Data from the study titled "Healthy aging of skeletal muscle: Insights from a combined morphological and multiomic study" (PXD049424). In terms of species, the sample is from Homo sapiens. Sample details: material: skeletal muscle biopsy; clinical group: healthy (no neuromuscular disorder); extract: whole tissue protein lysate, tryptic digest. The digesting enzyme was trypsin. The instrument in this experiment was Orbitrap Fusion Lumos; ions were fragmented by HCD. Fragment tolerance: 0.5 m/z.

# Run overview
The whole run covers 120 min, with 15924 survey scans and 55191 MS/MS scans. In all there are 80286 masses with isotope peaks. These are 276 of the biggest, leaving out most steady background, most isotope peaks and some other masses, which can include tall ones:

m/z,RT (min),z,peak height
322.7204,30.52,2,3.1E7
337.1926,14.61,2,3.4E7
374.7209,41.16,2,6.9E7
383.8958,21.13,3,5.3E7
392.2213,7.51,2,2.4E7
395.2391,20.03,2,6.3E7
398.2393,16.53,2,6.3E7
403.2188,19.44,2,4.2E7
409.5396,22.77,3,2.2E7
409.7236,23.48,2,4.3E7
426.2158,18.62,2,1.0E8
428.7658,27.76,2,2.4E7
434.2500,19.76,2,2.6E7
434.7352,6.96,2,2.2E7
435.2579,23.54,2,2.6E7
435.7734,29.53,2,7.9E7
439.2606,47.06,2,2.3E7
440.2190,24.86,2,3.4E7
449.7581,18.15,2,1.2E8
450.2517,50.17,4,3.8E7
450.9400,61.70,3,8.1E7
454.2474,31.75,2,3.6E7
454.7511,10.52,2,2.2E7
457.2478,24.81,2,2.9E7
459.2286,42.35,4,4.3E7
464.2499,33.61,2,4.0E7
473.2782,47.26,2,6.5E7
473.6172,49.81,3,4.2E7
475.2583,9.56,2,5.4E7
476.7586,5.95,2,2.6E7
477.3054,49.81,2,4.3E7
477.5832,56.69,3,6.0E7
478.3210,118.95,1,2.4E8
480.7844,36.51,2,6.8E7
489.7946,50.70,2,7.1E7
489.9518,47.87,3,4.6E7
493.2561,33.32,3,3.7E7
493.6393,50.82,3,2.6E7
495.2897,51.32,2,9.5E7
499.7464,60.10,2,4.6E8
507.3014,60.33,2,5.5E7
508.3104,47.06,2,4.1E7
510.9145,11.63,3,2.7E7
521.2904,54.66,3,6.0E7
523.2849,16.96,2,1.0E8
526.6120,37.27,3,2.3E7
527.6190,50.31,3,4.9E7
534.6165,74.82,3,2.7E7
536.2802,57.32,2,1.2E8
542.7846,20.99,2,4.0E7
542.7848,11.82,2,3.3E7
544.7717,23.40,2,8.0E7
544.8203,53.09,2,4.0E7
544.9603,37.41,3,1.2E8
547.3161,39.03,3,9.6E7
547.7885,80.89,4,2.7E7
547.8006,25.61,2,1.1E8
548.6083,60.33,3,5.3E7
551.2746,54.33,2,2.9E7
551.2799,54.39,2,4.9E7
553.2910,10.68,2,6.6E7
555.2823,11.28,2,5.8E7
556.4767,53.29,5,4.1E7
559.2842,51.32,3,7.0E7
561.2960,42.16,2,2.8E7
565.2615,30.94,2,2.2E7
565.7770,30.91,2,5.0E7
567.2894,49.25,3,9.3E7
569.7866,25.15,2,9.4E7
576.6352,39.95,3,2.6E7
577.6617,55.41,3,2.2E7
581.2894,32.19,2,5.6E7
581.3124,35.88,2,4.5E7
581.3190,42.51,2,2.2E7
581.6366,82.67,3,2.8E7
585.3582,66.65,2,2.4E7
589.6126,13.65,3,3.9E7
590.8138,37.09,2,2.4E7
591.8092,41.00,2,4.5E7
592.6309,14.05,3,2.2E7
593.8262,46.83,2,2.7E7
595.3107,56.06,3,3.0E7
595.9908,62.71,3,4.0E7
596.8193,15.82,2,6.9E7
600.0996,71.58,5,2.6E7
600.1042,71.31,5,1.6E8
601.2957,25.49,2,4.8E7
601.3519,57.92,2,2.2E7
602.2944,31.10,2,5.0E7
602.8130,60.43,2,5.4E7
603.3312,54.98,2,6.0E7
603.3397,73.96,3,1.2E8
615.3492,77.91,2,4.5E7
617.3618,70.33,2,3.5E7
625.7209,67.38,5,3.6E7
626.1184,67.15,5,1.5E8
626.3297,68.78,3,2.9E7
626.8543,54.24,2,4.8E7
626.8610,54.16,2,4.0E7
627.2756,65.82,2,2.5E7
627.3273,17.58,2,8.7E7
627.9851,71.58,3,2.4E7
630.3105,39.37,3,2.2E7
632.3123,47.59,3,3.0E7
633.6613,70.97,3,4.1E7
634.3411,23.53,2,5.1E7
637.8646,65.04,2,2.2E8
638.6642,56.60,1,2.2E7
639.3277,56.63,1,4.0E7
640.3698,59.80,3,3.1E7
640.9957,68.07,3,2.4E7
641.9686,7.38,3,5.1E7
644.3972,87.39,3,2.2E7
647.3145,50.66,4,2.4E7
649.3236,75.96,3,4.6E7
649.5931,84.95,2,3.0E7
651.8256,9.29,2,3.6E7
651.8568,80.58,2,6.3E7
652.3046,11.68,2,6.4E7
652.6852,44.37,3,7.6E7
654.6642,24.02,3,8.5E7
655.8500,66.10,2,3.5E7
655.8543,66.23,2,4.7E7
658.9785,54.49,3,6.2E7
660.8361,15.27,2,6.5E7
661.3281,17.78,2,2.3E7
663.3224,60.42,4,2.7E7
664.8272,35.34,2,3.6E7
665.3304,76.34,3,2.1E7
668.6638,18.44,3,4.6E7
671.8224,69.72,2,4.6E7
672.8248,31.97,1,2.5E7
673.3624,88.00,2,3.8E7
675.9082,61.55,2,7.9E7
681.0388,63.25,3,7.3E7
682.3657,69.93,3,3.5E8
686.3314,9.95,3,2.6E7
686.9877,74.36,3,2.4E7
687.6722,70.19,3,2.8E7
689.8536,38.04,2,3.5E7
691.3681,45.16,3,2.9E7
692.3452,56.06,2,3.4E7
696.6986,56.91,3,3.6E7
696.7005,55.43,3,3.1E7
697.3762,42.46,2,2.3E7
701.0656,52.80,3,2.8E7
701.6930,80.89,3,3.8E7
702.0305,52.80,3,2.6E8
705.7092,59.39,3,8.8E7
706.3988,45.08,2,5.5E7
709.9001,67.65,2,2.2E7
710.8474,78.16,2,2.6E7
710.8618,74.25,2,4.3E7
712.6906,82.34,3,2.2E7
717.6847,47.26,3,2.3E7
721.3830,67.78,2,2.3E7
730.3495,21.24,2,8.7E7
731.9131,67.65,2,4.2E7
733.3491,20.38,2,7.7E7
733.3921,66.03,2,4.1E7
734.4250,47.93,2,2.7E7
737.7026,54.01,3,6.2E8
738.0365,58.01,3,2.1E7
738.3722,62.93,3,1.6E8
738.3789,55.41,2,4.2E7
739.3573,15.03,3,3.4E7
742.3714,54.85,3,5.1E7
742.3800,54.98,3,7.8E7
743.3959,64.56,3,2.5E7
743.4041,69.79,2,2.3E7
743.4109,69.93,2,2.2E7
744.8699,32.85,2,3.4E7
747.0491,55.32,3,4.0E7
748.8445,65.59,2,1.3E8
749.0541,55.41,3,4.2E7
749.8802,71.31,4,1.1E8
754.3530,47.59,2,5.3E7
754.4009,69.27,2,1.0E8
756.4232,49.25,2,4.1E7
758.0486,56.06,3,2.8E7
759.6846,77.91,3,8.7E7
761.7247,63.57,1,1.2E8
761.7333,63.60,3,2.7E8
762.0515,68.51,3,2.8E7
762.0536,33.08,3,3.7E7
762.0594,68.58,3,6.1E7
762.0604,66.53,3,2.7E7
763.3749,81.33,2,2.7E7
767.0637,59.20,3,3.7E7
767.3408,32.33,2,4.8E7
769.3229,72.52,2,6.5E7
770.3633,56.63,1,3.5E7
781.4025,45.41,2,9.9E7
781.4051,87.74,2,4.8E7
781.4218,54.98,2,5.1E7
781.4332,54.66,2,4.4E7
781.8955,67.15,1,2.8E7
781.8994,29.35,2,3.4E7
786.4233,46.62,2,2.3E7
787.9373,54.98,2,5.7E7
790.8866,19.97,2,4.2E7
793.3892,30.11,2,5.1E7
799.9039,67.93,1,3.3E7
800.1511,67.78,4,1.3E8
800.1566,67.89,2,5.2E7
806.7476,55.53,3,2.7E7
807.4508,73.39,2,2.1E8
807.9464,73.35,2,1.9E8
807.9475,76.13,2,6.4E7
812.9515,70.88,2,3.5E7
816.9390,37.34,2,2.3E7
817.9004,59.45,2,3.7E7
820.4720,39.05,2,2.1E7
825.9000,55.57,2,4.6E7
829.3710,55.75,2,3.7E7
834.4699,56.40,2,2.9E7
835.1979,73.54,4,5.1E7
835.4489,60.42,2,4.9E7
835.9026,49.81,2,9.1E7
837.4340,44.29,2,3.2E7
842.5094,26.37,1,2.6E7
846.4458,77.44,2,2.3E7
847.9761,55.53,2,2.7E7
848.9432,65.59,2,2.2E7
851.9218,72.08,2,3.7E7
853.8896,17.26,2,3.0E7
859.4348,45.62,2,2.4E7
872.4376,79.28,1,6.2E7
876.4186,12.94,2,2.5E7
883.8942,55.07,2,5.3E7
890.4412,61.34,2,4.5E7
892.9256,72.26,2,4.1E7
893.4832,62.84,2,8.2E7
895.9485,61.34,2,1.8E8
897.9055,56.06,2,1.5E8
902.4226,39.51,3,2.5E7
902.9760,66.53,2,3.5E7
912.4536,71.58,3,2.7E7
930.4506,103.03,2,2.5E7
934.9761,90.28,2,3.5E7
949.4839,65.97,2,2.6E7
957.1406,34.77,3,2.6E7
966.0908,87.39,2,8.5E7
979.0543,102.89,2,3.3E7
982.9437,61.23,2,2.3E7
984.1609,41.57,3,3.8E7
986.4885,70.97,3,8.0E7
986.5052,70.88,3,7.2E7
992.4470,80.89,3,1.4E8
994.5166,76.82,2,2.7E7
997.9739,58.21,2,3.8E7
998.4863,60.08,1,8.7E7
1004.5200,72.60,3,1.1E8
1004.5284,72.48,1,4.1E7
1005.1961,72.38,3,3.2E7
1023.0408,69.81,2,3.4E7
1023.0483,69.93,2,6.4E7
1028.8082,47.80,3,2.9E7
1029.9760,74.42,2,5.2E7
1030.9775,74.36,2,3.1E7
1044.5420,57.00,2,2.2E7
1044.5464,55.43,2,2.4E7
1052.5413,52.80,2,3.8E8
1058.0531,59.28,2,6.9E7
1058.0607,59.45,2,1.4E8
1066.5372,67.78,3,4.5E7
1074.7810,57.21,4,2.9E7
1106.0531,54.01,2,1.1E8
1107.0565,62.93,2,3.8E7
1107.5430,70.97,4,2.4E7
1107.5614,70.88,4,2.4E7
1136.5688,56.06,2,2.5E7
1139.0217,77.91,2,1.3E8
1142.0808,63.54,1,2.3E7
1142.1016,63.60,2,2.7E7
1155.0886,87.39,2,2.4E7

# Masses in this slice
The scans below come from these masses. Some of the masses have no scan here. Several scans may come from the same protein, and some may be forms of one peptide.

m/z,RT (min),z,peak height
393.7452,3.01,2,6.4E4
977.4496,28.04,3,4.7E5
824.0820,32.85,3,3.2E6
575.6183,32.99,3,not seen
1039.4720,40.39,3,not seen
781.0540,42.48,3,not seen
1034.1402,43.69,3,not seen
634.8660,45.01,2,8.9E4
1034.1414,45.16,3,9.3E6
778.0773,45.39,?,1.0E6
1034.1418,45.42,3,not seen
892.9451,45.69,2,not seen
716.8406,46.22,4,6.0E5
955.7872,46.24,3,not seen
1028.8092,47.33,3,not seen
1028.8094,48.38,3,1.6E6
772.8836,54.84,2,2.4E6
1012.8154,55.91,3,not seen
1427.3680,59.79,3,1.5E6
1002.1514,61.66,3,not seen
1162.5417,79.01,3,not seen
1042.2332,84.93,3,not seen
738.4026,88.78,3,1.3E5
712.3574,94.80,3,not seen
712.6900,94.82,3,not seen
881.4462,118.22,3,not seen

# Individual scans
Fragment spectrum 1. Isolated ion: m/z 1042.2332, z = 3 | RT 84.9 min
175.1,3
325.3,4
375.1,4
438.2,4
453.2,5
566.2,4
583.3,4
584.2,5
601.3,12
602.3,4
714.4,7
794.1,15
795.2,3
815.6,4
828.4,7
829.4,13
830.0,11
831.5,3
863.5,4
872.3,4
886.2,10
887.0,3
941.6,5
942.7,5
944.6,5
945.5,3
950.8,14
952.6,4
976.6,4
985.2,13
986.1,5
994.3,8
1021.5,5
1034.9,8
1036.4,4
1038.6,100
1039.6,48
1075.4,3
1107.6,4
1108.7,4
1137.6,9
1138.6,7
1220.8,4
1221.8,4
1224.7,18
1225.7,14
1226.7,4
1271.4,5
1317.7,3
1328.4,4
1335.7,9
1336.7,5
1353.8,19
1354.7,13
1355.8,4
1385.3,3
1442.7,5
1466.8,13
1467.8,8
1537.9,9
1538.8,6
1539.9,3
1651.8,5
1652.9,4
Fragment matches: 175.1 [y1]; 375.1 [y3]; 601.3 [y5]; 714.4 [y6]; 828.4 [y7]; 1038.6 [y9]; 1137.6 [y10]; 1224.7 [y11]; 1353.8 [y12]; 1466.8 [y13]; 1537.9 [y14]; 1651.8 [y15]; 952.6 [y17^2+]; 1271.4 [y22^2+]; 831.5 [b7]; 944.6 [b8]; 1107.6 [b9]; 1335.7 [b11]; 794.1 [b13^2+]; 829.4 [b14^2+]; 950.8 [b16^2+]; 994.3 [b17^2+]; 584.2 [y5-NH3]; 1021.5 [y9-NH3]; 453.2 [b4-NH3]; 566.2 [b5-NH3]; 1317.7 [b11-H2O]; 985.2 [b17-H2O^2+]; 886.2 [b15^2+ or y16-H2O^2+]; 602.3 [y5 13C]; 945.5 [b8 13C]; 1039.6 [y9 13C]; 1138.6 [y10 13C]; 1225.7 [y11 13C]; 1354.7 [y12 13C]; 1467.8 [y13 13C]; 1538.8 [y14 13C]; 1652.9 [y15 13C]
Proposed peptides:
1. KLNNLTFLYLDHNALESVPLNLPESLR via the M+1 peak (0.75)
2. KLNNLTFLYLDHN[Deamidated]ALESVPLNLPESLR (0.10)

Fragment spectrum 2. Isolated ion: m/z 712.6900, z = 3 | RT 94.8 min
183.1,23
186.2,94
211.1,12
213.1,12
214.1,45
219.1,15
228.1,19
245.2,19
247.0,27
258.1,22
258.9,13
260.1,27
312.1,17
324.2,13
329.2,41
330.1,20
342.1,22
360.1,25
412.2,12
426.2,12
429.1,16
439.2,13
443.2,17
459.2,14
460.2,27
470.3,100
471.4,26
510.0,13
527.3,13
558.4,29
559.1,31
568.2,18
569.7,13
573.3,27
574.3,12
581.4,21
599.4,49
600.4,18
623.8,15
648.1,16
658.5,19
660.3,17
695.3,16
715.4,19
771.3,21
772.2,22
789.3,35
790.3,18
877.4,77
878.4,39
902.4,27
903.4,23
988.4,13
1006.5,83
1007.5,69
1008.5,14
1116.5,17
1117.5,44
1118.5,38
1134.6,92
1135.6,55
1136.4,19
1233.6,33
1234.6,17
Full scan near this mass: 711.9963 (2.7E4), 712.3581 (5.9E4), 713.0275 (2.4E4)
Fragment matches: 260.1 [y2]; 470.3 [y4]; 599.4 [y5]; 877.4 [y7]; 439.2 [y7^2+]; 1006.5 [y8]; 1134.6 [y9]; 1233.6 [y10]; 214.1 [b2]; 329.2 [b3]; 460.2 [b4]; 573.3 [b5]; 660.3 [b6]; 789.3 [b7]; 902.4 [b8]; 581.4 [y5-H2O]; 1116.5 [y9-H2O]; 312.1 [b3-NH3]; 443.2 [b4-NH3]; 771.3 [b7-H2O]; 186.2 [a2]; 471.4 [y4 13C]; 574.3 [b5 13C]; 600.4 [y5 13C]; 790.3 [b7 13C]; 878.4 [y7 13C]; 1135.6 [y9 13C]; 1234.6 [y10 13C]
Proposed peptides:
1. NVDMLSELVQEYDEPILK via the M+1 peak (0.90)

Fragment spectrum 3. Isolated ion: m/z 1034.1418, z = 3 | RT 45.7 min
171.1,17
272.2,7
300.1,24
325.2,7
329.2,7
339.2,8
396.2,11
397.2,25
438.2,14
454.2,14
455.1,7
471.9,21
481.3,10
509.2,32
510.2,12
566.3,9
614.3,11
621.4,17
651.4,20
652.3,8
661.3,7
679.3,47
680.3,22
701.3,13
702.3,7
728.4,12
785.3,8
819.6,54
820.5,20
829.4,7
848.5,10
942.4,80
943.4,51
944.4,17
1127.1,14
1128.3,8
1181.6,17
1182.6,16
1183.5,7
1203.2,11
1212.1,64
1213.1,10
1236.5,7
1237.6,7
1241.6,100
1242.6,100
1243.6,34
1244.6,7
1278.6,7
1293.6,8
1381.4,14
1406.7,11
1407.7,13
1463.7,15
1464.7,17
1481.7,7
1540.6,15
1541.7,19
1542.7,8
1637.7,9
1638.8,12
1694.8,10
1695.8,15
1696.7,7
Fragment matches: 272.2 [y2]; 329.2 [y3]; 614.3 [y6]; 701.3 [y7]; 829.4 [y9]; 942.4 [y10]; 471.9 [y10^2+]; 1128.3 [y12]; 1241.6 [y13]; 621.4 [y13^2+]; 1540.6 [y16]; 1637.7 [y17]; 819.6 [y17^2+]; 1694.8 [y18]; 171.1 [b2]; 438.2 [b5]; 679.3 [b8]; 566.3 [b13^2+]; 1278.6 [b14]; 1406.7 [b15]; 1463.7 [b16]; 661.3 [b8-H2O]; 651.4 [a8]; 680.3 [b8 13C]; 702.3 [y7 13C]; 943.4 [y10 13C]
Proposed peptides:
1. GLP[Oxidation]GPP[Oxidation]GAP[Oxidation]GPQGFQGPP[Oxidation]GEP[Oxidation]GEP[Oxidation]GASGPMGPR (0.25)
2. GLPGP[Oxidation]P[Oxidation]GAP[Oxidation]GPQGFQGPP[Oxidation]GEP[Oxidation]GEP[Oxidation]GASGPMGPR (0.10)

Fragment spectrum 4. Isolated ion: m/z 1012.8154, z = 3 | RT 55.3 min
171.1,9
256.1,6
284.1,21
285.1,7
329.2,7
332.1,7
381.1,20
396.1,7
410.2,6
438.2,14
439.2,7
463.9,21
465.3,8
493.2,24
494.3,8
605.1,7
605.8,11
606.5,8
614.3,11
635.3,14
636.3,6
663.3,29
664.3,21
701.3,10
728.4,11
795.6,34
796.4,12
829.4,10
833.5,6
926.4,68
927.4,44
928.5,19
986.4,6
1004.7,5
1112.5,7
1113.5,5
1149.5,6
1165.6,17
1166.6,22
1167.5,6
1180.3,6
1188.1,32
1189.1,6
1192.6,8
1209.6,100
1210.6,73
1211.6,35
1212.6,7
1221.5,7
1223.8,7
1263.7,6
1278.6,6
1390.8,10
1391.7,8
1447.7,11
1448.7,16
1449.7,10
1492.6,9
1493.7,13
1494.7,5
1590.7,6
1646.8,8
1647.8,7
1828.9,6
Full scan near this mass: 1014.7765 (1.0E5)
Fragment matches: 329.2 [y3]; 614.3 [y6]; 701.3 [y7]; 829.4 [y9]; 926.4 [y10]; 463.9 [y10^2+]; 1112.5 [y12]; 1209.6 [y13]; 1492.6 [y16]; 795.6 [y17^2+]; 1646.8 [y18]; 171.1 [b2]; 284.1 [b3]; 438.2 [b5]; 663.3 [b8]; 332.1 [b8^2+]; 833.5 [b10]; 1390.8 [b15]; 1447.7 [b16]; 1192.6 [y13-NH3]; 256.1 [a3]; 410.2 [a5]; 635.3 [a8]; 927.4 [y10 13C]; 1113.5 [y12 13C]; 1210.6 [y13 13C]; 1391.7 [b15 13C]; 1647.8 [y18 13C]
Proposed peptides:
1. GLP[Oxidation]GPPGAP[Oxidation]GPQGFQGPPGEPGEPGASGPMGPR (0.35)

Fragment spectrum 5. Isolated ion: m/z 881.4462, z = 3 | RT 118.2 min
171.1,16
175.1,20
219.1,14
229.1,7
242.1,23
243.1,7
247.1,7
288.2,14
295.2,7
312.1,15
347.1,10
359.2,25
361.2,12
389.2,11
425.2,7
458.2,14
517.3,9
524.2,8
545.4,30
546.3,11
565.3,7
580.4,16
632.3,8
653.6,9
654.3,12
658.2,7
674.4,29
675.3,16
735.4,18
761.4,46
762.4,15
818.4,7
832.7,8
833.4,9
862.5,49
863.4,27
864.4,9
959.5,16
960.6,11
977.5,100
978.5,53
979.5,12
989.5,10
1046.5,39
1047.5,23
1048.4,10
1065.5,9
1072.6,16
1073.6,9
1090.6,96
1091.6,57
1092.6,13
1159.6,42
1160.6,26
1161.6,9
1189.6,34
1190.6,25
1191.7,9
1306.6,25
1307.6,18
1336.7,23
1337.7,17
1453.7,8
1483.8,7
Fragment matches: 175.1 [y1]; 288.2 [y2]; 359.2 [y3]; 458.2 [y4]; 545.4 [y5]; 674.4 [y6]; 761.4 [y7]; 862.5 [y8]; 977.5 [y9]; 1090.6 [y10]; 1189.6 [y11]; 1336.7 [y12]; 1483.8 [y13]; 171.1 [b2]; 242.1 [b3]; 389.2 [b4]; 517.3 [b5]; 632.3 [b6]; 735.4 [b7]; 1046.5 [b10]; 1159.6 [b11]; 580.4 [b11^2+]; 1306.6 [b12]; 1453.7 [b13]; 833.4 [b15^2+]; 959.5 [y9-H2O]; 1072.6 [y10-H2O]; 361.2 [a4]; 546.3 [y5 13C]; 675.3 [y6 13C]; 762.4 [y7 13C]; 863.4 [y8 13C]; 960.6 [y9-H2O 13C]; 978.5 [y9 13C]; 1047.5 [b10 13C]; 1091.6 [y10 13C]; 1160.6 [b11 13C]; 1190.6 [y11 13C]; 1307.6 [b12 13C]; 1337.7 [y12 13C]
Proposed peptides:
1. AVAFQDCPVDLFFVLDTSESVALR (0.99)

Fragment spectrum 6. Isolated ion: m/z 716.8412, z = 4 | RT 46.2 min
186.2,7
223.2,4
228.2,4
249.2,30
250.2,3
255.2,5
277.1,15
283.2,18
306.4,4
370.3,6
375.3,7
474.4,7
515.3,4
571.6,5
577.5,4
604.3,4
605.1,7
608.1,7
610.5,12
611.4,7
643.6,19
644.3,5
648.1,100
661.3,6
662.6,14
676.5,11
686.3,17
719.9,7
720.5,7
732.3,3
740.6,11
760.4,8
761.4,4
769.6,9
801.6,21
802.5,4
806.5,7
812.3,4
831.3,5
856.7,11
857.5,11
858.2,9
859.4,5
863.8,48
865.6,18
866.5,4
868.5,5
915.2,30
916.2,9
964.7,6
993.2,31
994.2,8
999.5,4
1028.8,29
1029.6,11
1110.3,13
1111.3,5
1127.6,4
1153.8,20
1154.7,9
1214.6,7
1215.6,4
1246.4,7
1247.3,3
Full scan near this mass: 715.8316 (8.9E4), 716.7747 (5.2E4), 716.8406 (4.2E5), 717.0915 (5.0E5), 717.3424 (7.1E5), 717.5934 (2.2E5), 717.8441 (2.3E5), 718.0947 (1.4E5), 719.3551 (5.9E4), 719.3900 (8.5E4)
Fragment matches: 375.3 [y3]; 474.4 [y4]; 306.4 [y5^2+]; 868.5 [y7]; 999.5 [y8]; 1214.6 [y10]; 676.5 [y11^2+]; 719.9 [y12^2+]; 801.6 [y13^2+]; 865.6 [y14^2+]; 915.2 [y15^2+]; 610.5 [y15^3+]; 964.7 [y16^2+]; 643.6 [y16^3+]; 993.2 [y17^2+]; 662.6 [y17^3+]; 1028.8 [y18^2+]; 686.3 [y18^3+]; 1110.3 [y19^2+]; 1153.8 [y20^2+]; 769.6 [y20^3+]; 863.8 [y23^3+]; 277.1 [b2]; 249.2 [a2]; 740.6 [y6 or y19^3+]; 1215.6 [y10 13C]
Proposed peptides:
1. FEPGQSYAGVVQYSHSQMQEHVSLR (0.99)

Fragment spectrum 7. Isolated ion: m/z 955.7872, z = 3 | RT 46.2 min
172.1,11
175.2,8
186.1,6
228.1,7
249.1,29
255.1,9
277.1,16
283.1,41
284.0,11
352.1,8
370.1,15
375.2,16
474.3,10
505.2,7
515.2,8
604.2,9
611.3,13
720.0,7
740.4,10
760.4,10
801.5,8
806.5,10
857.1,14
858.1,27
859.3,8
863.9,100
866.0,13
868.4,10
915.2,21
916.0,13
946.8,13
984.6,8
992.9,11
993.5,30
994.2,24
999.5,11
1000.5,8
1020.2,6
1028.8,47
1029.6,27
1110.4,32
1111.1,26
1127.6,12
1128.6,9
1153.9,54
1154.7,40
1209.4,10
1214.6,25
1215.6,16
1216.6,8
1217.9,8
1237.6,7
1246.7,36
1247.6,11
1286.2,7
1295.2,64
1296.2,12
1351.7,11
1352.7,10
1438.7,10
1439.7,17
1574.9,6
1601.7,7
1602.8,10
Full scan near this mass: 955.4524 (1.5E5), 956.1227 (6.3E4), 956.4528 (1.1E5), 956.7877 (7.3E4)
Compared with scan 6, this peptide measures about 1.00 Da heavier. Recurring here: that scan's y12^2+, y13^2+, y14^2+, y17^2+, y18^2+, y19^2+, y20^2+ and y23^3+.
Fragment matches: 175.2 [y1]; 375.2 [y3]; 474.3 [y4]; 611.3 [y5]; 740.4 [y6]; 868.4 [y7]; 1127.6 [y9]; 1214.6 [y10]; 1351.7 [y11]; 1438.7 [y12]; 720.0 [y12^2+]; 1601.7 [y13]; 801.5 [y13^2+]; 866.0 [y14^2+]; 993.5 [y17^2+]; 1028.8 [y18^2+]; 1110.4 [y19^2+]; 1153.9 [y20^2+]; 1246.7 [y22^2+]; 1295.2 [y23^2+]; 863.9 [y23^3+]; 277.1 [b2]; 984.6 [y17-H2O^2+]; 1020.2 [y18-H2O^2+]; 1286.2 [y23-H2O^2+]; 249.1 [a2]; 999.5 [y8 or b18^2+]; 1128.6 [y9 13C]; 1215.6 [y10 13C]; 1352.7 [y11 13C]
Proposed peptides:
1. FEPGQSYAGVVQ[Deamidated]YSHSQMQEHVSLR (0.55)
2. FEPGQSYAGVVQYSHSQ[Deamidated]MQEHVSLR (0.20)

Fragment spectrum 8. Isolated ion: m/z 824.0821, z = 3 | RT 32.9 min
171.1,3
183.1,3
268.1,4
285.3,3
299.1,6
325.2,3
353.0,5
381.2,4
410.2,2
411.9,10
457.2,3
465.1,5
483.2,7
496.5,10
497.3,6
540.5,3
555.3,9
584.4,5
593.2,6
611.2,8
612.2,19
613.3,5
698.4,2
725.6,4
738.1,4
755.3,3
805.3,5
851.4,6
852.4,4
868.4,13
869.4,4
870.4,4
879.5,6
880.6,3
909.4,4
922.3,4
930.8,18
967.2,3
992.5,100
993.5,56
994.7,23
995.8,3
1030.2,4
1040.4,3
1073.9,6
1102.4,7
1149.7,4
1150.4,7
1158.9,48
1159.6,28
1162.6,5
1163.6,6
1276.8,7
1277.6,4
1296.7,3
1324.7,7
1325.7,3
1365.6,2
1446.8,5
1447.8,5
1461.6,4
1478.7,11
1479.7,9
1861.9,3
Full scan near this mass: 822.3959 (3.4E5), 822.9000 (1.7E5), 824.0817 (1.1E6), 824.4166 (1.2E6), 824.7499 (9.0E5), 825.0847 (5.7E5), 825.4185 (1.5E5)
Fragment matches: 555.3 [y5]; 612.2 [y6]; 411.9 [y8^2+]; 879.5 [y9]; 992.5 [y10]; 496.5 [y10^2+]; 1162.6 [y12]; 1276.8 [y13]; 1446.8 [y15]; 930.8 [y19^2+]; 1030.2 [y22^2+]; 1158.9 [y25^2+]; 268.1 [b3]; 325.2 [b4]; 483.2 [b6]; 611.2 [b8]; 909.4 [b11]; 1365.6 [b16]; 1478.7 [b17]; 1149.7 [y25-H2O^2+]; 465.1 [b6-H2O]; 593.2 [b8-H2O]; 1461.6 [b17-NH3]; 613.3 [y6 13C]; 880.6 [y9 13C]; 993.5 [y10 13C]; 1277.6 [y13 13C]; 1447.8 [y15 13C]; 1479.7 [b17 13C]
Proposed peptides:
1. GPP[Oxidation]GSAGAP[Oxidation]GKDGLNGLP[Oxidation]GPIGP[Oxidation]P[Oxidation]GPR (0.25)
2. GPP[Oxidation]GSAGAP[Oxidation]GKDGLNGLP[Oxidation]GPIGPP[Oxidation]GP[Oxidation]R (0.25)
3. GP[Oxidation]PGSAGAP[Oxidation]GKDGLNGLP[Oxidation]GPIGPP[Oxidation]GP[Oxidation]R (0.10)
4. GP[Oxidation]PGSAGAP[Oxidation]GKDGLNGLP[Oxidation]GPIGP[Oxidation]P[Oxidation]GPR (0.10)

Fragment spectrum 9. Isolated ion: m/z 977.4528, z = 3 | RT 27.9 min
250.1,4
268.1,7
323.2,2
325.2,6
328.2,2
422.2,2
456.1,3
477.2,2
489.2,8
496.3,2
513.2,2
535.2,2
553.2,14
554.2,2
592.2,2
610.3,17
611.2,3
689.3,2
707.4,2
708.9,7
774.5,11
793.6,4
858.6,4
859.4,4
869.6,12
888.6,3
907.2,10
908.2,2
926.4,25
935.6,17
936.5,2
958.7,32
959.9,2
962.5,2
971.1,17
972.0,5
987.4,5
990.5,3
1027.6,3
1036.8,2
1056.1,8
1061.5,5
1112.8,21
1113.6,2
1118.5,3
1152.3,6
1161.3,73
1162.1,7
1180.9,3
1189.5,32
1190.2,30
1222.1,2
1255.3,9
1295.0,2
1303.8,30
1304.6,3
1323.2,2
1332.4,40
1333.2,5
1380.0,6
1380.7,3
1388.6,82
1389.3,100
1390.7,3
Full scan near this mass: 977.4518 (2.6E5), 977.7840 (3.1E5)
Fragment matches: 489.2 [y5]; 987.4 [y11]; 708.9 [y15^2+]; 858.6 [y18^2+]; 907.2 [y19^2+]; 935.6 [y20^2+]; 971.1 [y21^2+]; 1056.1 [y23^2+]; 1161.3 [y25^2+]; 774.5 [y25^3+]; 1189.5 [y26^2+]; 1255.3 [y27^2+]; 1303.8 [y28^2+]; 869.6 [y28^3+]; 1332.4 [y29^2+]; 888.6 [y29^3+]; 1388.6 [y30^2+]; 958.7 [y31^3+]; 268.1 [b3]; 325.2 [b4]; 422.2 [b5]; 553.2 [b6]; 610.3 [b7]; 707.4 [b8]; 990.5 [b11]; 1061.5 [b12]; 1118.5 [b13]; 328.2 [y3-NH3]; 250.1 [b3-H2O]; 926.4 [y30^3+ or y20-H2O^2+]; 1112.8 [y24^2+ or b25-H2O^2+]; 554.2 [b6 13C]; 611.2 [b7 13C]
Proposed peptides:
1. GPP[Oxidation]GPMGPP[Oxidation]GLAGPP[Oxidation]GESGREGAP[Oxidation]GAEGSP[Oxidation]GR (0.75)

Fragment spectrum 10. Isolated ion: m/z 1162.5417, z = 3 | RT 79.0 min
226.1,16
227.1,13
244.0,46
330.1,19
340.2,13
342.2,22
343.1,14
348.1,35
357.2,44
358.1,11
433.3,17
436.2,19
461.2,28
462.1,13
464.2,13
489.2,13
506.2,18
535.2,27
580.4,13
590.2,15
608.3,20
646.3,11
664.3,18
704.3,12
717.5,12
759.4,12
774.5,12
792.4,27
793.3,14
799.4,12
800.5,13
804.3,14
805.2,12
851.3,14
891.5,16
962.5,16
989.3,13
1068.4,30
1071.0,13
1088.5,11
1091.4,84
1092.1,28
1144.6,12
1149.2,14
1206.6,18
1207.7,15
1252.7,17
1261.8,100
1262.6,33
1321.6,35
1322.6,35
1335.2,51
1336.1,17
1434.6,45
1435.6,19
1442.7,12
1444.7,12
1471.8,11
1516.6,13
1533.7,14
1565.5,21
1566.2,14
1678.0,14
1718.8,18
Fragment matches: 436.2 [y3]; 535.2 [y4]; 664.3 [y5]; 792.4 [y6]; 891.5 [y7]; 962.5 [y8]; 1206.6 [y10]; 1321.6 [y11]; 1434.6 [y12]; 1533.7 [y13]; 1718.8 [y15]; 1261.8 [y22^2+]; 1335.2 [y23^2+]; 1565.5 [y27^2+]; 244.0 [b2]; 357.2 [b3]; 704.3 [b6]; 646.3 [y5-H2O]; 774.5 [y6-H2O]; 1252.7 [y22-H2O^2+]; 226.1 [b2-H2O]; 340.2 [b3-NH3]; 799.4 [b7-H2O]; 800.5 [b7-NH3]; 1091.4 [y19^2+ or y9]; 358.1 [b3 13C]; 793.3 [y6 13C]; 1207.7 [y10 13C]; 1322.6 [y11 13C]; 1435.6 [y12 13C]
Proposed peptides:
1. QDLPSYLFPEDPSYDANVIDDEAVKEVC[Carbamidomethyl]EK (0.99)

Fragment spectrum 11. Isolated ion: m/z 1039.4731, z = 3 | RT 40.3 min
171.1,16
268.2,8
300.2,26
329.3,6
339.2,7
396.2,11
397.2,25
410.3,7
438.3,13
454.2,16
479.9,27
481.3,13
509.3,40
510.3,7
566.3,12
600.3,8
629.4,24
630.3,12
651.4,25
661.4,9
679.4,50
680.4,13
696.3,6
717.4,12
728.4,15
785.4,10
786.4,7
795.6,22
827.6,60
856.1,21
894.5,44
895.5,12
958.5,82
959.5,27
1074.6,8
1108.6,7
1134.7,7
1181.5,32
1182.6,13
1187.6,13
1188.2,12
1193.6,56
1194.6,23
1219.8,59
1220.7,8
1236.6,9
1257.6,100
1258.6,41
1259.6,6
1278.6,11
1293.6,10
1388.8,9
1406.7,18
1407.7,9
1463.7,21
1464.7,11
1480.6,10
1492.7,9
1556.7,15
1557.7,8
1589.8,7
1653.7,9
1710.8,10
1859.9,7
Fragment matches: 329.3 [y3]; 630.3 [y6]; 717.4 [y7]; 958.5 [y10]; 479.9 [y10^2+]; 1257.6 [y13]; 629.4 [y13^2+]; 1556.7 [y16]; 1653.7 [y17]; 827.6 [y17^2+]; 1710.8 [y18]; 856.1 [y18^2+]; 1134.7 [y23^2+]; 1219.8 [y25^2+]; 1388.8 [y29^2+]; 171.1 [b2]; 438.3 [b5]; 679.4 [b8]; 1074.6 [b12]; 566.3 [b13^2+]; 1278.6 [b14]; 1406.7 [b15]; 1463.7 [b16]; 1859.9 [b20]; 661.4 [b8-H2O]; 410.3 [a5]; 651.4 [a8]; 680.4 [b8 13C]; 959.5 [y10 13C]; 1258.6 [y13 13C]; 1407.7 [b15 13C]; 1464.7 [b16 13C]; 1557.7 [y16 13C]
Proposed peptides:
1. GLP[Oxidation]GPP[Oxidation]GAP[Oxidation]GPQGFQGPP[Oxidation]GEP[Oxidation]GEP[Oxidation]GASGPM[Oxidation]GPR (0.30)
2. GLPGP[Oxidation]P[Oxidation]GAP[Oxidation]GPQGFQGPP[Oxidation]GEP[Oxidation]GEP[Oxidation]GASGPM[Oxidation]GPR (0.05)

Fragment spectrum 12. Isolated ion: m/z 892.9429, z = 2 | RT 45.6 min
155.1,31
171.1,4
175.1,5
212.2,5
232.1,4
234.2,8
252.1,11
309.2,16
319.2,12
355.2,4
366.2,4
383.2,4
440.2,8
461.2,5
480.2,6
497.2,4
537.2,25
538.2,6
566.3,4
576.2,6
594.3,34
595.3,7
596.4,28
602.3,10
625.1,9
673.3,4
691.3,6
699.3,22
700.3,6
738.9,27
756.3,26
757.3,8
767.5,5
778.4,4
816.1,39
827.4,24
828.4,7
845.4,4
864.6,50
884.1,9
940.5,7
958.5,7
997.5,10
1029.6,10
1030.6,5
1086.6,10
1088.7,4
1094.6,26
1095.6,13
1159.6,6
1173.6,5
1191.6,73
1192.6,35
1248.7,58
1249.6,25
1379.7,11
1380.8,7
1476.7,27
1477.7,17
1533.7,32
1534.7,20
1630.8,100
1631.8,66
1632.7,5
Fragment matches: 175.1 [y1]; 232.1 [y2]; 319.2 [y3]; 602.3 [y6]; 699.3 [y7]; 756.3 [y8]; 827.4 [y9]; 997.5 [y11]; 1094.6 [y12]; 1191.6 [y13]; 596.4 [y13^2+]; 1248.7 [y14]; 625.1 [y14^2+]; 1379.7 [y15]; 1476.7 [y16]; 738.9 [y16^2+]; 1533.7 [y17]; 767.5 [y17^2+]; 1630.8 [y18]; 816.1 [y18^2+]; 864.6 [y19^2+]; 155.1 [b2]; 252.1 [b3]; 309.2 [b4]; 537.2 [b6]; 594.3 [b7]; 691.3 [b8]; 845.4 [b10]; 958.5 [b11]; 1029.6 [b12]; 1086.6 [b13]; 1173.6 [y13-H2O]; 234.2 [b3-H2O]; 576.2 [b7-H2O]; 673.3 [b8-H2O]; 566.3 [a7]; 884.1 [prec-H2O^2+]; 538.2 [b6 13C]; 595.3 [b7 13C]; 700.3 [y7 13C]; 757.3 [y8 13C]; 1030.6 [b12 13C]; 1095.6 [y12 13C]; 1192.6 [y13 13C]; 1249.6 [y14 13C]; 1380.8 [y15 13C]; 1477.7 [y16 13C]; 1534.7 [y17 13C]; 1631.8 [y18 13C]
Proposed peptides:
1. GPPGPMGPPGLAGPPGESGR (0.99)

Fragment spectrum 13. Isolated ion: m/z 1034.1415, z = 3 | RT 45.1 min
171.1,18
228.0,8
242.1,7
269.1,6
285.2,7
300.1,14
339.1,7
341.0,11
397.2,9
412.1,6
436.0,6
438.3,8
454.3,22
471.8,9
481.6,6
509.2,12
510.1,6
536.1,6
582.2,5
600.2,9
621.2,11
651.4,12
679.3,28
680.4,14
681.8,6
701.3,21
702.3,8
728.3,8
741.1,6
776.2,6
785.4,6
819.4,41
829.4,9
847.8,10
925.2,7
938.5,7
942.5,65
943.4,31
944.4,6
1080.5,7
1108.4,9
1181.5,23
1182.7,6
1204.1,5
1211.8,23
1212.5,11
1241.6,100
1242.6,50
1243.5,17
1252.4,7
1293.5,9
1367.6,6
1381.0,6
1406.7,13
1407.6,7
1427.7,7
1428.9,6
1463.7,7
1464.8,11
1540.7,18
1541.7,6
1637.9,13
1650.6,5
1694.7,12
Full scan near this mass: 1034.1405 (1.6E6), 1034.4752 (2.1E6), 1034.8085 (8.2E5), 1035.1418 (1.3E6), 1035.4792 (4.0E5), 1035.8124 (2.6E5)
Fragment matches: no assignments
Proposed peptides: unidentified

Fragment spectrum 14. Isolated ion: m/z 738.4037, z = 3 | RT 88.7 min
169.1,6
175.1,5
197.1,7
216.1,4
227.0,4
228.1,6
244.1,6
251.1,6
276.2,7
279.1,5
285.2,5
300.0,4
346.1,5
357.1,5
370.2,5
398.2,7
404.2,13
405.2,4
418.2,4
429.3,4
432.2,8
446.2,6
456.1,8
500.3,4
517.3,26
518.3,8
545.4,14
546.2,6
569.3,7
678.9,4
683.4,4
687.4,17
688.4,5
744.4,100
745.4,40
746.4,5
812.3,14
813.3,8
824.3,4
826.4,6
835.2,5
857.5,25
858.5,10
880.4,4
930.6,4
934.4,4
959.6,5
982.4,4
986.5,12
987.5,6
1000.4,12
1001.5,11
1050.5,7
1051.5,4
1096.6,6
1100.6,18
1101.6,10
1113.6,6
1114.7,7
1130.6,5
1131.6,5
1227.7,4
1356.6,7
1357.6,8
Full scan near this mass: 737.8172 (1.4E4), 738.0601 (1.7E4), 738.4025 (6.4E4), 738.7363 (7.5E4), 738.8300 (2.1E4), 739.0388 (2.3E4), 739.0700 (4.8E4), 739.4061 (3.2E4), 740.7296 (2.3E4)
Fragment matches: 175.1 [y1]; 276.2 [y2]; 404.2 [y3]; 517.3 [y4]; 687.4 [y6]; 744.4 [y7]; 857.5 [y8]; 429.3 [y8^2+]; 986.5 [y9]; 1100.6 [y10]; 835.2 [y15^2+]; 398.2 [b5]; 545.4 [b6]; 1000.4 [b10]; 1113.6 [b11]; 1227.7 [b12]; 1356.6 [b13]; 678.9 [b13^2+]; 500.3 [y4-NH3]; 370.2 [a5]; 405.2 [y3 13C]; 518.3 [y4 13C]; 546.2 [b6 13C]; 688.4 [y6 13C]; 745.4 [y7 13C]; 858.5 [y8 13C]; 987.5 [y9 13C]; 1101.6 [y10 13C]
Proposed peptides:
1. VGIGAFPTEQINEIGGLLQTR (0.99)

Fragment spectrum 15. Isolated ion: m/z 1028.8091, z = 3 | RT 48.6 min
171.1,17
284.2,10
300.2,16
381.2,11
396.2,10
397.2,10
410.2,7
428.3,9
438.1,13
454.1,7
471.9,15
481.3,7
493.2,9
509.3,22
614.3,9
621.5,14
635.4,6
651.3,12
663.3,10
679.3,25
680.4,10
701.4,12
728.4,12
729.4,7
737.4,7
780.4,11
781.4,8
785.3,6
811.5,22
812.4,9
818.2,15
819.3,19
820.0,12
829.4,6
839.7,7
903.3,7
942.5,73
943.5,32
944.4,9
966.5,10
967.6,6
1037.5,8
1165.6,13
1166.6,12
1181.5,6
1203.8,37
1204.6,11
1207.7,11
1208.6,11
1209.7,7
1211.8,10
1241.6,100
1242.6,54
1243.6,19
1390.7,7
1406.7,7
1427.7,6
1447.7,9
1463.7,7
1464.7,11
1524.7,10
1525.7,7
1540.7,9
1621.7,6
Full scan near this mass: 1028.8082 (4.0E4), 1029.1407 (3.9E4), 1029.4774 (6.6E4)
Fragment matches: 614.3 [y6]; 701.4 [y7]; 829.4 [y9]; 942.5 [y10]; 471.9 [y10^2+]; 1241.6 [y13]; 621.5 [y13^2+]; 1427.7 [y15]; 1524.7 [y16]; 1621.7 [y17]; 811.5 [y17^2+]; 1203.8 [y25^2+]; 171.1 [b2]; 284.2 [b3]; 438.1 [b5]; 679.3 [b8]; 1406.7 [b15]; 1463.7 [b16]; 410.2 [a5]; 651.3 [a8]; 680.4 [b8 13C]; 943.5 [y10 13C]; 1242.6 [y13 13C]; 1525.7 [y16 13C]
Proposed peptides:
1. GLP[Oxidation]GPP[Oxidation]GAPGP[Oxidation]QGFQGPPGEP[Oxidation]GEP[Oxidation]GASGPMGPR (0.15)
2. GLP[Oxidation]GP[Oxidation]PGAP[Oxidation]GPQGFQGPPGEP[Oxidation]GEP[Oxidation]GASGPMGPR (0.10)

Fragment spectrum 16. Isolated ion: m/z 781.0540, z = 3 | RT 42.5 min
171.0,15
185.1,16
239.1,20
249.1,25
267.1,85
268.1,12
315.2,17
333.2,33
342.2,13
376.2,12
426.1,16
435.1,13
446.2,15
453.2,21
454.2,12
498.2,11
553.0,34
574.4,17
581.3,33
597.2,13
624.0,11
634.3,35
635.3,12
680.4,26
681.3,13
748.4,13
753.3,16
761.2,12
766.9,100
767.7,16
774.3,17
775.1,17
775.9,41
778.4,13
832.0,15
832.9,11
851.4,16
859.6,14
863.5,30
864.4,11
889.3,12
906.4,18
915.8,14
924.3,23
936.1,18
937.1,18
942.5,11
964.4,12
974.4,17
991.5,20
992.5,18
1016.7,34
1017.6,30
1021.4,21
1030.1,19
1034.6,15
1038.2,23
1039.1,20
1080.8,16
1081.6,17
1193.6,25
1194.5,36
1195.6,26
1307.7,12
Fragment matches: 333.2 [y3]; 446.2 [y4]; 634.3 [y6]; 906.4 [y8]; 1034.6 [y9]; 574.4 [y10^2+]; 1038.2 [y18^2+]; 267.1 [b2]; 453.2 [b3]; 581.3 [b4]; 680.4 [b5]; 851.4 [b7]; 964.4 [b8]; 1194.5 [b10]; 1307.7 [b11]; 775.9 [b13^2+]; 936.1 [y17-H2O^2+]; 249.1 [b2-H2O]; 766.9 [b13-H2O^2+]; 239.1 [a2]; 774.3 [y14^2+ or y7-NH3]; 635.3 [y6 13C]; 681.3 [b5 13C]; 1195.6 [b10 13C]
Proposed peptides:
1. HEWQVNGLDDIKDR[Deamidated]STLGEK (0.90)

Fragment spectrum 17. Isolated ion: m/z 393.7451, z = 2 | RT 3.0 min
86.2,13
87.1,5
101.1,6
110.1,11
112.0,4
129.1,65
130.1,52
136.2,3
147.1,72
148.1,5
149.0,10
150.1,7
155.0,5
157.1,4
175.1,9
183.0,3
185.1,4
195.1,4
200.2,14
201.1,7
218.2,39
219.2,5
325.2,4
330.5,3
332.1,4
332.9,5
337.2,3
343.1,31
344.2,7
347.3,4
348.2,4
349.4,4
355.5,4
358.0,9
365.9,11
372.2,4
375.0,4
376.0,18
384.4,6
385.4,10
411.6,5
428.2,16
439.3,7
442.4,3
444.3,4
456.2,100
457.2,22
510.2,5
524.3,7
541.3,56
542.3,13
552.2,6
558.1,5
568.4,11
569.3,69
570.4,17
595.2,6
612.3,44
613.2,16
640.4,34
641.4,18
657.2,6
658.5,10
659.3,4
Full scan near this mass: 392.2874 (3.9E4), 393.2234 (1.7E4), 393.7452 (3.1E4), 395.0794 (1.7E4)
Fragment matches: 147.1 [y1]; 218.2 [y2]; 444.3 [y4]; 343.1 [b3]; 456.2 [b4]; 569.3 [b5]; 640.4 [b6]; 200.2 [y2-H2O]; 325.2 [b3-H2O]; 439.3 [b4-NH3]; 552.2 [b5-NH3]; 129.1 [a1]; 86.2 [immonium L/I]; 457.2 [b4 13C]; 570.4 [b5 13C]; 641.4 [b6 13C]
Proposed peptides:
1. RGEIIAK (0.65)

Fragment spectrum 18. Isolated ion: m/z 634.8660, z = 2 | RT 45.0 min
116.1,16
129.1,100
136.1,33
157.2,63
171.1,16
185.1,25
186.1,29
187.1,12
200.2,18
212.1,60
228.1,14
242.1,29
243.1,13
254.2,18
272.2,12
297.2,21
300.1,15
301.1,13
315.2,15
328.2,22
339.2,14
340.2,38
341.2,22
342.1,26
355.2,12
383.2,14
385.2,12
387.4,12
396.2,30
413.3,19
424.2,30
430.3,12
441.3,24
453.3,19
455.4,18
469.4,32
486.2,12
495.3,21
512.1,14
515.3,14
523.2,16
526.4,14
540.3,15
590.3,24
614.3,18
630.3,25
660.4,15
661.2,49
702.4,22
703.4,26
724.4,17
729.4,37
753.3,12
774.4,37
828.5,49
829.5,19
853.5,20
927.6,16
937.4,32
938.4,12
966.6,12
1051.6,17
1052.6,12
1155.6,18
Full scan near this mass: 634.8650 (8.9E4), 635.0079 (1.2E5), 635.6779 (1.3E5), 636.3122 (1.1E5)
Fragment matches: 116.1 [y1]; 301.1 [y3]; 430.3 [y4]; 630.3 [y6]; 729.4 [y7]; 828.5 [y8]; 927.6 [y9]; 1155.6 [y12]; 171.1 [b2]; 228.1 [b3]; 342.1 [b4]; 441.3 [b5]; 540.3 [b6]; 424.2 [b5-NH3]; 523.2 [b6-NH3]; 200.2 [a3]; 413.3 [a5]; 829.5 [y8 13C]
Proposed peptides:
1. LGGNVVVSLEGKP (0.99)

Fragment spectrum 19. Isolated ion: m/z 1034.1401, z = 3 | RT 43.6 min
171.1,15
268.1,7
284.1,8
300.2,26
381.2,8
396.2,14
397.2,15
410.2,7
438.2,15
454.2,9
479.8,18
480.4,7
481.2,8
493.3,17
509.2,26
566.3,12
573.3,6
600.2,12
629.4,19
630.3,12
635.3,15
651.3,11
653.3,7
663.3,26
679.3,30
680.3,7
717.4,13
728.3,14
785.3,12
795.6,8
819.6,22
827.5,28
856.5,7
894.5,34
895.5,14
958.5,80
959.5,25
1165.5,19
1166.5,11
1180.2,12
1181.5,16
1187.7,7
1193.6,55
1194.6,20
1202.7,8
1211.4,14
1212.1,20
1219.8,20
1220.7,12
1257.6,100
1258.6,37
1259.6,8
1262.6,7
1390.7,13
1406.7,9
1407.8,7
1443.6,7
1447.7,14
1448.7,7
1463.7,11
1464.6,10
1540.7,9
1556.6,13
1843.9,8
Fragment matches: 573.3 [y5]; 630.3 [y6]; 717.4 [y7]; 958.5 [y10]; 479.8 [y10^2+]; 1257.6 [y13]; 629.4 [y13^2+]; 1443.6 [y15]; 1556.6 [y16]; 1219.8 [y25^2+]; 171.1 [b2]; 284.1 [b3]; 438.2 [b5]; 268.1 [b6^2+]; 663.3 [b8]; 1262.6 [b14]; 1390.7 [b15]; 1447.7 [b16]; 1843.9 [b20]; 1463.7 [b32^2+]; 410.2 [a5]; 827.5 [y17^2+ or y9-H2O]; 959.5 [y10 13C]; 1258.6 [y13 13C]; 1448.7 [b16 13C]
Proposed peptides:
1. GLP[Oxidation]GPPGAP[Oxidation]GPQGFQGPP[Oxidation]GEP[Oxidation]GEP[Oxidation]GASGP[Oxidation]MGPR (0.15)
2. GLP[Oxidation]GPP[Oxidation]GAPGPQGFQGPP[Oxidation]GEP[Oxidation]GEP[Oxidation]GASGP[Oxidation]MGPR (0.15)

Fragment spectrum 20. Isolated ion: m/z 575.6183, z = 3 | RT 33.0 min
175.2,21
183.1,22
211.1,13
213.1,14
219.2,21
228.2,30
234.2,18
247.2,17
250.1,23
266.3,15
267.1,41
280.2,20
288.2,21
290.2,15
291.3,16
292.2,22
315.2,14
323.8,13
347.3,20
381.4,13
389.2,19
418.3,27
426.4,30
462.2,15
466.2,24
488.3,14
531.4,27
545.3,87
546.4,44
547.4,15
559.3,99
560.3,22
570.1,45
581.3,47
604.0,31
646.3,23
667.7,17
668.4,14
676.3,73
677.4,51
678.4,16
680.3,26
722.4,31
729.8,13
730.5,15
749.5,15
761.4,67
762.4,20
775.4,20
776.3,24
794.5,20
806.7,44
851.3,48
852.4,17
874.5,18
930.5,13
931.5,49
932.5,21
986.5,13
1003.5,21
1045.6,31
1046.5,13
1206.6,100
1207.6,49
Compared with scan 16, the neutral mass is about 616.31 Da lighter. The peaks in common include that scan's b2, b4, b5 and b7. Shifted by that mass, divided by the ion's charge: that scan's y8 to 290.2 (y2 here), y9 to 418.3 (y3 here), y10^2+ to 266.3 (y4^2+ here), y18^2+ to 729.8 (y12^2+ here).
Fragment matches: 175.2 [y1]; 290.2 [y2]; 418.3 [y3]; 266.3 [y4^2+]; 646.3 [y5]; 323.8 [y5^2+]; 761.4 [y6]; 381.4 [y6^2+]; 874.5 [y7]; 292.2 [y7^3+]; 931.5 [y8]; 466.2 [y8^2+]; 1045.6 [y9]; 729.8 [y12^2+]; 267.1 [b2]; 581.3 [b4]; 291.3 [b4^2+]; 680.3 [b5]; 851.3 [b7]; 426.4 [b7^2+]; 531.4 [y4 or b9-H2O^2+]; 776.3 [b6-H2O or b13^2+]; 794.5 [y13^2+ or b6]; 762.4 [y6 13C]; 852.4 [b7 13C]; 932.5 [y8 13C]; 1046.5 [y9 13C]
Proposed peptides:
1. HEWQVNGLDDIKDR (0.99)

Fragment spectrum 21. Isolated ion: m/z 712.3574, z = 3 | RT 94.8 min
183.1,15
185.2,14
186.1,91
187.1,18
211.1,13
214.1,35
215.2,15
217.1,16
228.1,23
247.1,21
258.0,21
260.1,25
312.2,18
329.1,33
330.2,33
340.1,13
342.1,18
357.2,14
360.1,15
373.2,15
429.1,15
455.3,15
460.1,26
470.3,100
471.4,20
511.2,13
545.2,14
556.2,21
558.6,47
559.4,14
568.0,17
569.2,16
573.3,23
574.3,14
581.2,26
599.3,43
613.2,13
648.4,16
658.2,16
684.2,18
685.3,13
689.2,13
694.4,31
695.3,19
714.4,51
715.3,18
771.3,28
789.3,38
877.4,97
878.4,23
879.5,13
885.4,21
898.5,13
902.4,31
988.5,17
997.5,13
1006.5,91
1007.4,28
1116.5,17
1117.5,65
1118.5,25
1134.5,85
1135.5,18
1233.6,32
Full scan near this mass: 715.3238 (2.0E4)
Fragment matches: 260.1 [y2]; 373.2 [y3]; 470.3 [y4]; 599.3 [y5]; 714.4 [y6]; 877.4 [y7]; 1006.5 [y8]; 1134.5 [y9]; 568.0 [y9^2+]; 1233.6 [y10]; 214.1 [b2]; 329.1 [b3]; 460.1 [b4]; 573.3 [b5]; 789.3 [b7]; 902.4 [b8]; 988.5 [y8-H2O]; 1116.5 [y9-H2O]; 771.3 [b7-H2O]; 186.1 [a2]; 545.2 [a5]; 556.2 [b5-NH3 or b10-H2O^2+]; 471.4 [y4 13C]; 715.3 [y6 13C]; 878.4 [y7 13C]; 1007.4 [y8 13C]; 1135.5 [y9 13C]
Proposed peptides:
1. NVDMLSELVQEYDEPILK (0.99)

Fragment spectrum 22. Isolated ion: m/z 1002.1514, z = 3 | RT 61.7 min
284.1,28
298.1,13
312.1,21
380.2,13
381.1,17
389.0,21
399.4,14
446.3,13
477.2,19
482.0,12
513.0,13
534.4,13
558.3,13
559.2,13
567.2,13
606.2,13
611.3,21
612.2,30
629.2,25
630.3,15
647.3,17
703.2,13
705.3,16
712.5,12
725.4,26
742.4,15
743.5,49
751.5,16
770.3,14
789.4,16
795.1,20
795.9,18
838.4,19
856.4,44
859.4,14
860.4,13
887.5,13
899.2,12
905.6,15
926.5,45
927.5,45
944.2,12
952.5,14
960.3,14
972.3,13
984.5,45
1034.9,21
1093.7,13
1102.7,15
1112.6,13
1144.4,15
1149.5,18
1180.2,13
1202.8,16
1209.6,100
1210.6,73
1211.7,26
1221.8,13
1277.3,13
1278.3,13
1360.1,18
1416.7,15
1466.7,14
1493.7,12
Fragment matches: 926.5 [y10]; 1112.6 [y12]; 1209.6 [y13]; 1102.7 [y23^2+]; 647.3 [b8]; 312.1 [y3-NH3]; 558.3 [b7-H2O]; 629.2 [b8-H2O]; 1210.6 [y13 13C]
Proposed peptides:
1. GLPGPPGAPGPQGFQGPPGEPGEPGASGPMGPR (0.60)

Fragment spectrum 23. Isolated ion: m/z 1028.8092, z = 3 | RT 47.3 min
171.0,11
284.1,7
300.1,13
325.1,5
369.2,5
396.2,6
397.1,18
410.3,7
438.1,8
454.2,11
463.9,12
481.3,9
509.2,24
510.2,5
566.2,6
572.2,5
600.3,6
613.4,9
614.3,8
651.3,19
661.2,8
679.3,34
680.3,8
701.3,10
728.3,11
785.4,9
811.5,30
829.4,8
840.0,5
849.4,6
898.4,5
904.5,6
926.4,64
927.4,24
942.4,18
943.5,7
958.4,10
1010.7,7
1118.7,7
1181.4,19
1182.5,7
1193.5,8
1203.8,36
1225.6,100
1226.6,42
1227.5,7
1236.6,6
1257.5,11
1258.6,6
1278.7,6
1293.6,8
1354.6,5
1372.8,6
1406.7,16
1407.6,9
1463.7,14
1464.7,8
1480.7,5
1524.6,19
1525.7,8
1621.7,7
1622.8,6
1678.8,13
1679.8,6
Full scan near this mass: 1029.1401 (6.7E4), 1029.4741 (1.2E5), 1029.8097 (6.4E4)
Fragment matches: 701.3 [y7]; 829.4 [y9]; 926.4 [y10]; 463.9 [y10^2+]; 1225.6 [y13]; 613.4 [y13^2+]; 1354.6 [y14]; 1524.6 [y16]; 1621.7 [y17]; 811.5 [y17^2+]; 1678.8 [y18]; 840.0 [y18^2+]; 1118.7 [y23^2+]; 1203.8 [y25^2+]; 1372.8 [y29^2+]; 171.0 [b2]; 284.1 [b3]; 438.1 [b5]; 679.3 [b8]; 849.4 [b10]; 566.2 [b13^2+]; 1278.7 [b14]; 1406.7 [b15]; 1463.7 [b16]; 410.3 [a5]; 651.3 [a8]; 680.3 [b8 13C]; 927.4 [y10 13C]; 1226.6 [y13 13C]; 1407.6 [b15 13C]; 1464.7 [b16 13C]; 1525.7 [y16 13C]; 1622.8 [y17 13C]; 1679.8 [y18 13C]
Proposed peptides:
1. GLP[Oxidation]GPP[Oxidation]GAP[Oxidation]GPQGFQGPP[Oxidation]GEP[Oxidation]GEPGASGPMGPR (0.60)
2. GLP[Oxidation]GP[Oxidation]PGAP[Oxidation]GPQGFQGPP[Oxidation]GEP[Oxidation]GEPGASGPMGPR (0.05)

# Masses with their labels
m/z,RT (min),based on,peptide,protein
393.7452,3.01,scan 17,RGEIIAK (uncertain),-
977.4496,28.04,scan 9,GPP[Oxidation]GPMGPP[Oxidation]GLAGPP[Oxidation]GESGREGAP[Oxidation]GAEGSP[Oxidation]GR (uncertain),"COL1A1, if the peptide is right"
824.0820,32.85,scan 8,GPP[Oxidation]GSAGAP[Oxidation]GKDGLNGLP[Oxidation]GPIGP[Oxidation]P[Oxidation]GPR (only a guess),"COL1A1, if the peptide is right"
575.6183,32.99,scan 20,HEWQVNGLDDIKDR,CFL2
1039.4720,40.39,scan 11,GLP[Oxidation]GPP[Oxidation]GAP[Oxidation]GPQGFQGPP[Oxidation]GEP[Oxidation]GEP[Oxidation]GASGPM[Oxidation]GPR (only a guess),"COL1A1, if the peptide is right"
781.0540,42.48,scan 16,HEWQVNGLDDIKDR[Deamidated]STLGEK,CFL2
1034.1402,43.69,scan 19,GLP[Oxidation]GPPGAP[Oxidation]GPQGFQGPP[Oxidation]GEP[Oxidation]GEP[Oxidation]GASGP[Oxidation]MGPR (only a guess),"COL1A1, if the peptide is right"
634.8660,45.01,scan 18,LGGNVVVSLEGKP,CFL2
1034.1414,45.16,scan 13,unknown,-
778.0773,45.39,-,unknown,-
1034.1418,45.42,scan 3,GLP[Oxidation]GPP[Oxidation]GAP[Oxidation]GPQGFQGPP[Oxidation]GEP[Oxidation]GEP[Oxidation]GASGPMGPR (only a guess),"COL1A1, if the peptide is right"
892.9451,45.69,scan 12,GPPGPMGPPGLAGPPGESGR,COL1A1
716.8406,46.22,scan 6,FEPGQSYAGVVQYSHSQMQEHVSLR,COL6A1
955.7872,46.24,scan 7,FEPGQSYAGVVQ[Deamidated]YSHSQMQEHVSLR (uncertain),"COL6A1, if the peptide is right"
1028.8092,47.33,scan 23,GLP[Oxidation]GPP[Oxidation]GAP[Oxidation]GPQGFQGPP[Oxidation]GEP[Oxidation]GEPGASGPMGPR (uncertain),"COL1A1, if the peptide is right"
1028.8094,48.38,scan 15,GLP[Oxidation]GPP[Oxidation]GAPGP[Oxidation]QGFQGPPGEP[Oxidation]GEP[Oxidation]GASGPMGPR (only a guess),"COL1A1, if the peptide is right"
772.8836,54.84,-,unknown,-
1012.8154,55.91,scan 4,GLP[Oxidation]GPPGAP[Oxidation]GPQGFQGPPGEPGEPGASGPMGPR (only a guess),"COL1A1, if the peptide is right"
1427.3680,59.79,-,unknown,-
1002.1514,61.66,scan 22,GLPGPPGAPGPQGFQGPPGEPGEPGASGPMGPR (uncertain),"COL1A1, if the peptide is right"
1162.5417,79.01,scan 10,QDLPSYLFPEDPSYDANVIDDEAVKEVC[Carbamidomethyl]EK,PRKAA2
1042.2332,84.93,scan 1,KLNNLTFLYLDHNALESVPLNLPESLR via the M+1 peak (uncertain),OGN
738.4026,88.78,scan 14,VGIGAFPTEQINEIGGLLQTR,ADSS1
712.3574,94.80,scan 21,NVDMLSELVQEYDEPILK,NAP1L4
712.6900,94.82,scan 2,NVDMLSELVQEYDEPILK via the M+1 peak,NAP1L4
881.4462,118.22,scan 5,AVAFQDCPVDLFFVLDTSESVALR,COL6A1

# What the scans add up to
- Scans 5 and 6: 2 peptides of Collagen alpha-1(VI) chain (COL6A1, P12109). These scans cover residues 28-51 and 653-677 of its 1028 residues. Scan 7 may belong here too.
- Scans 16, 18 and 20: 3 peptides of Cofilin-2 (CFL2, Q9Y281). These scans cover residues 133-165 of its 166 residues.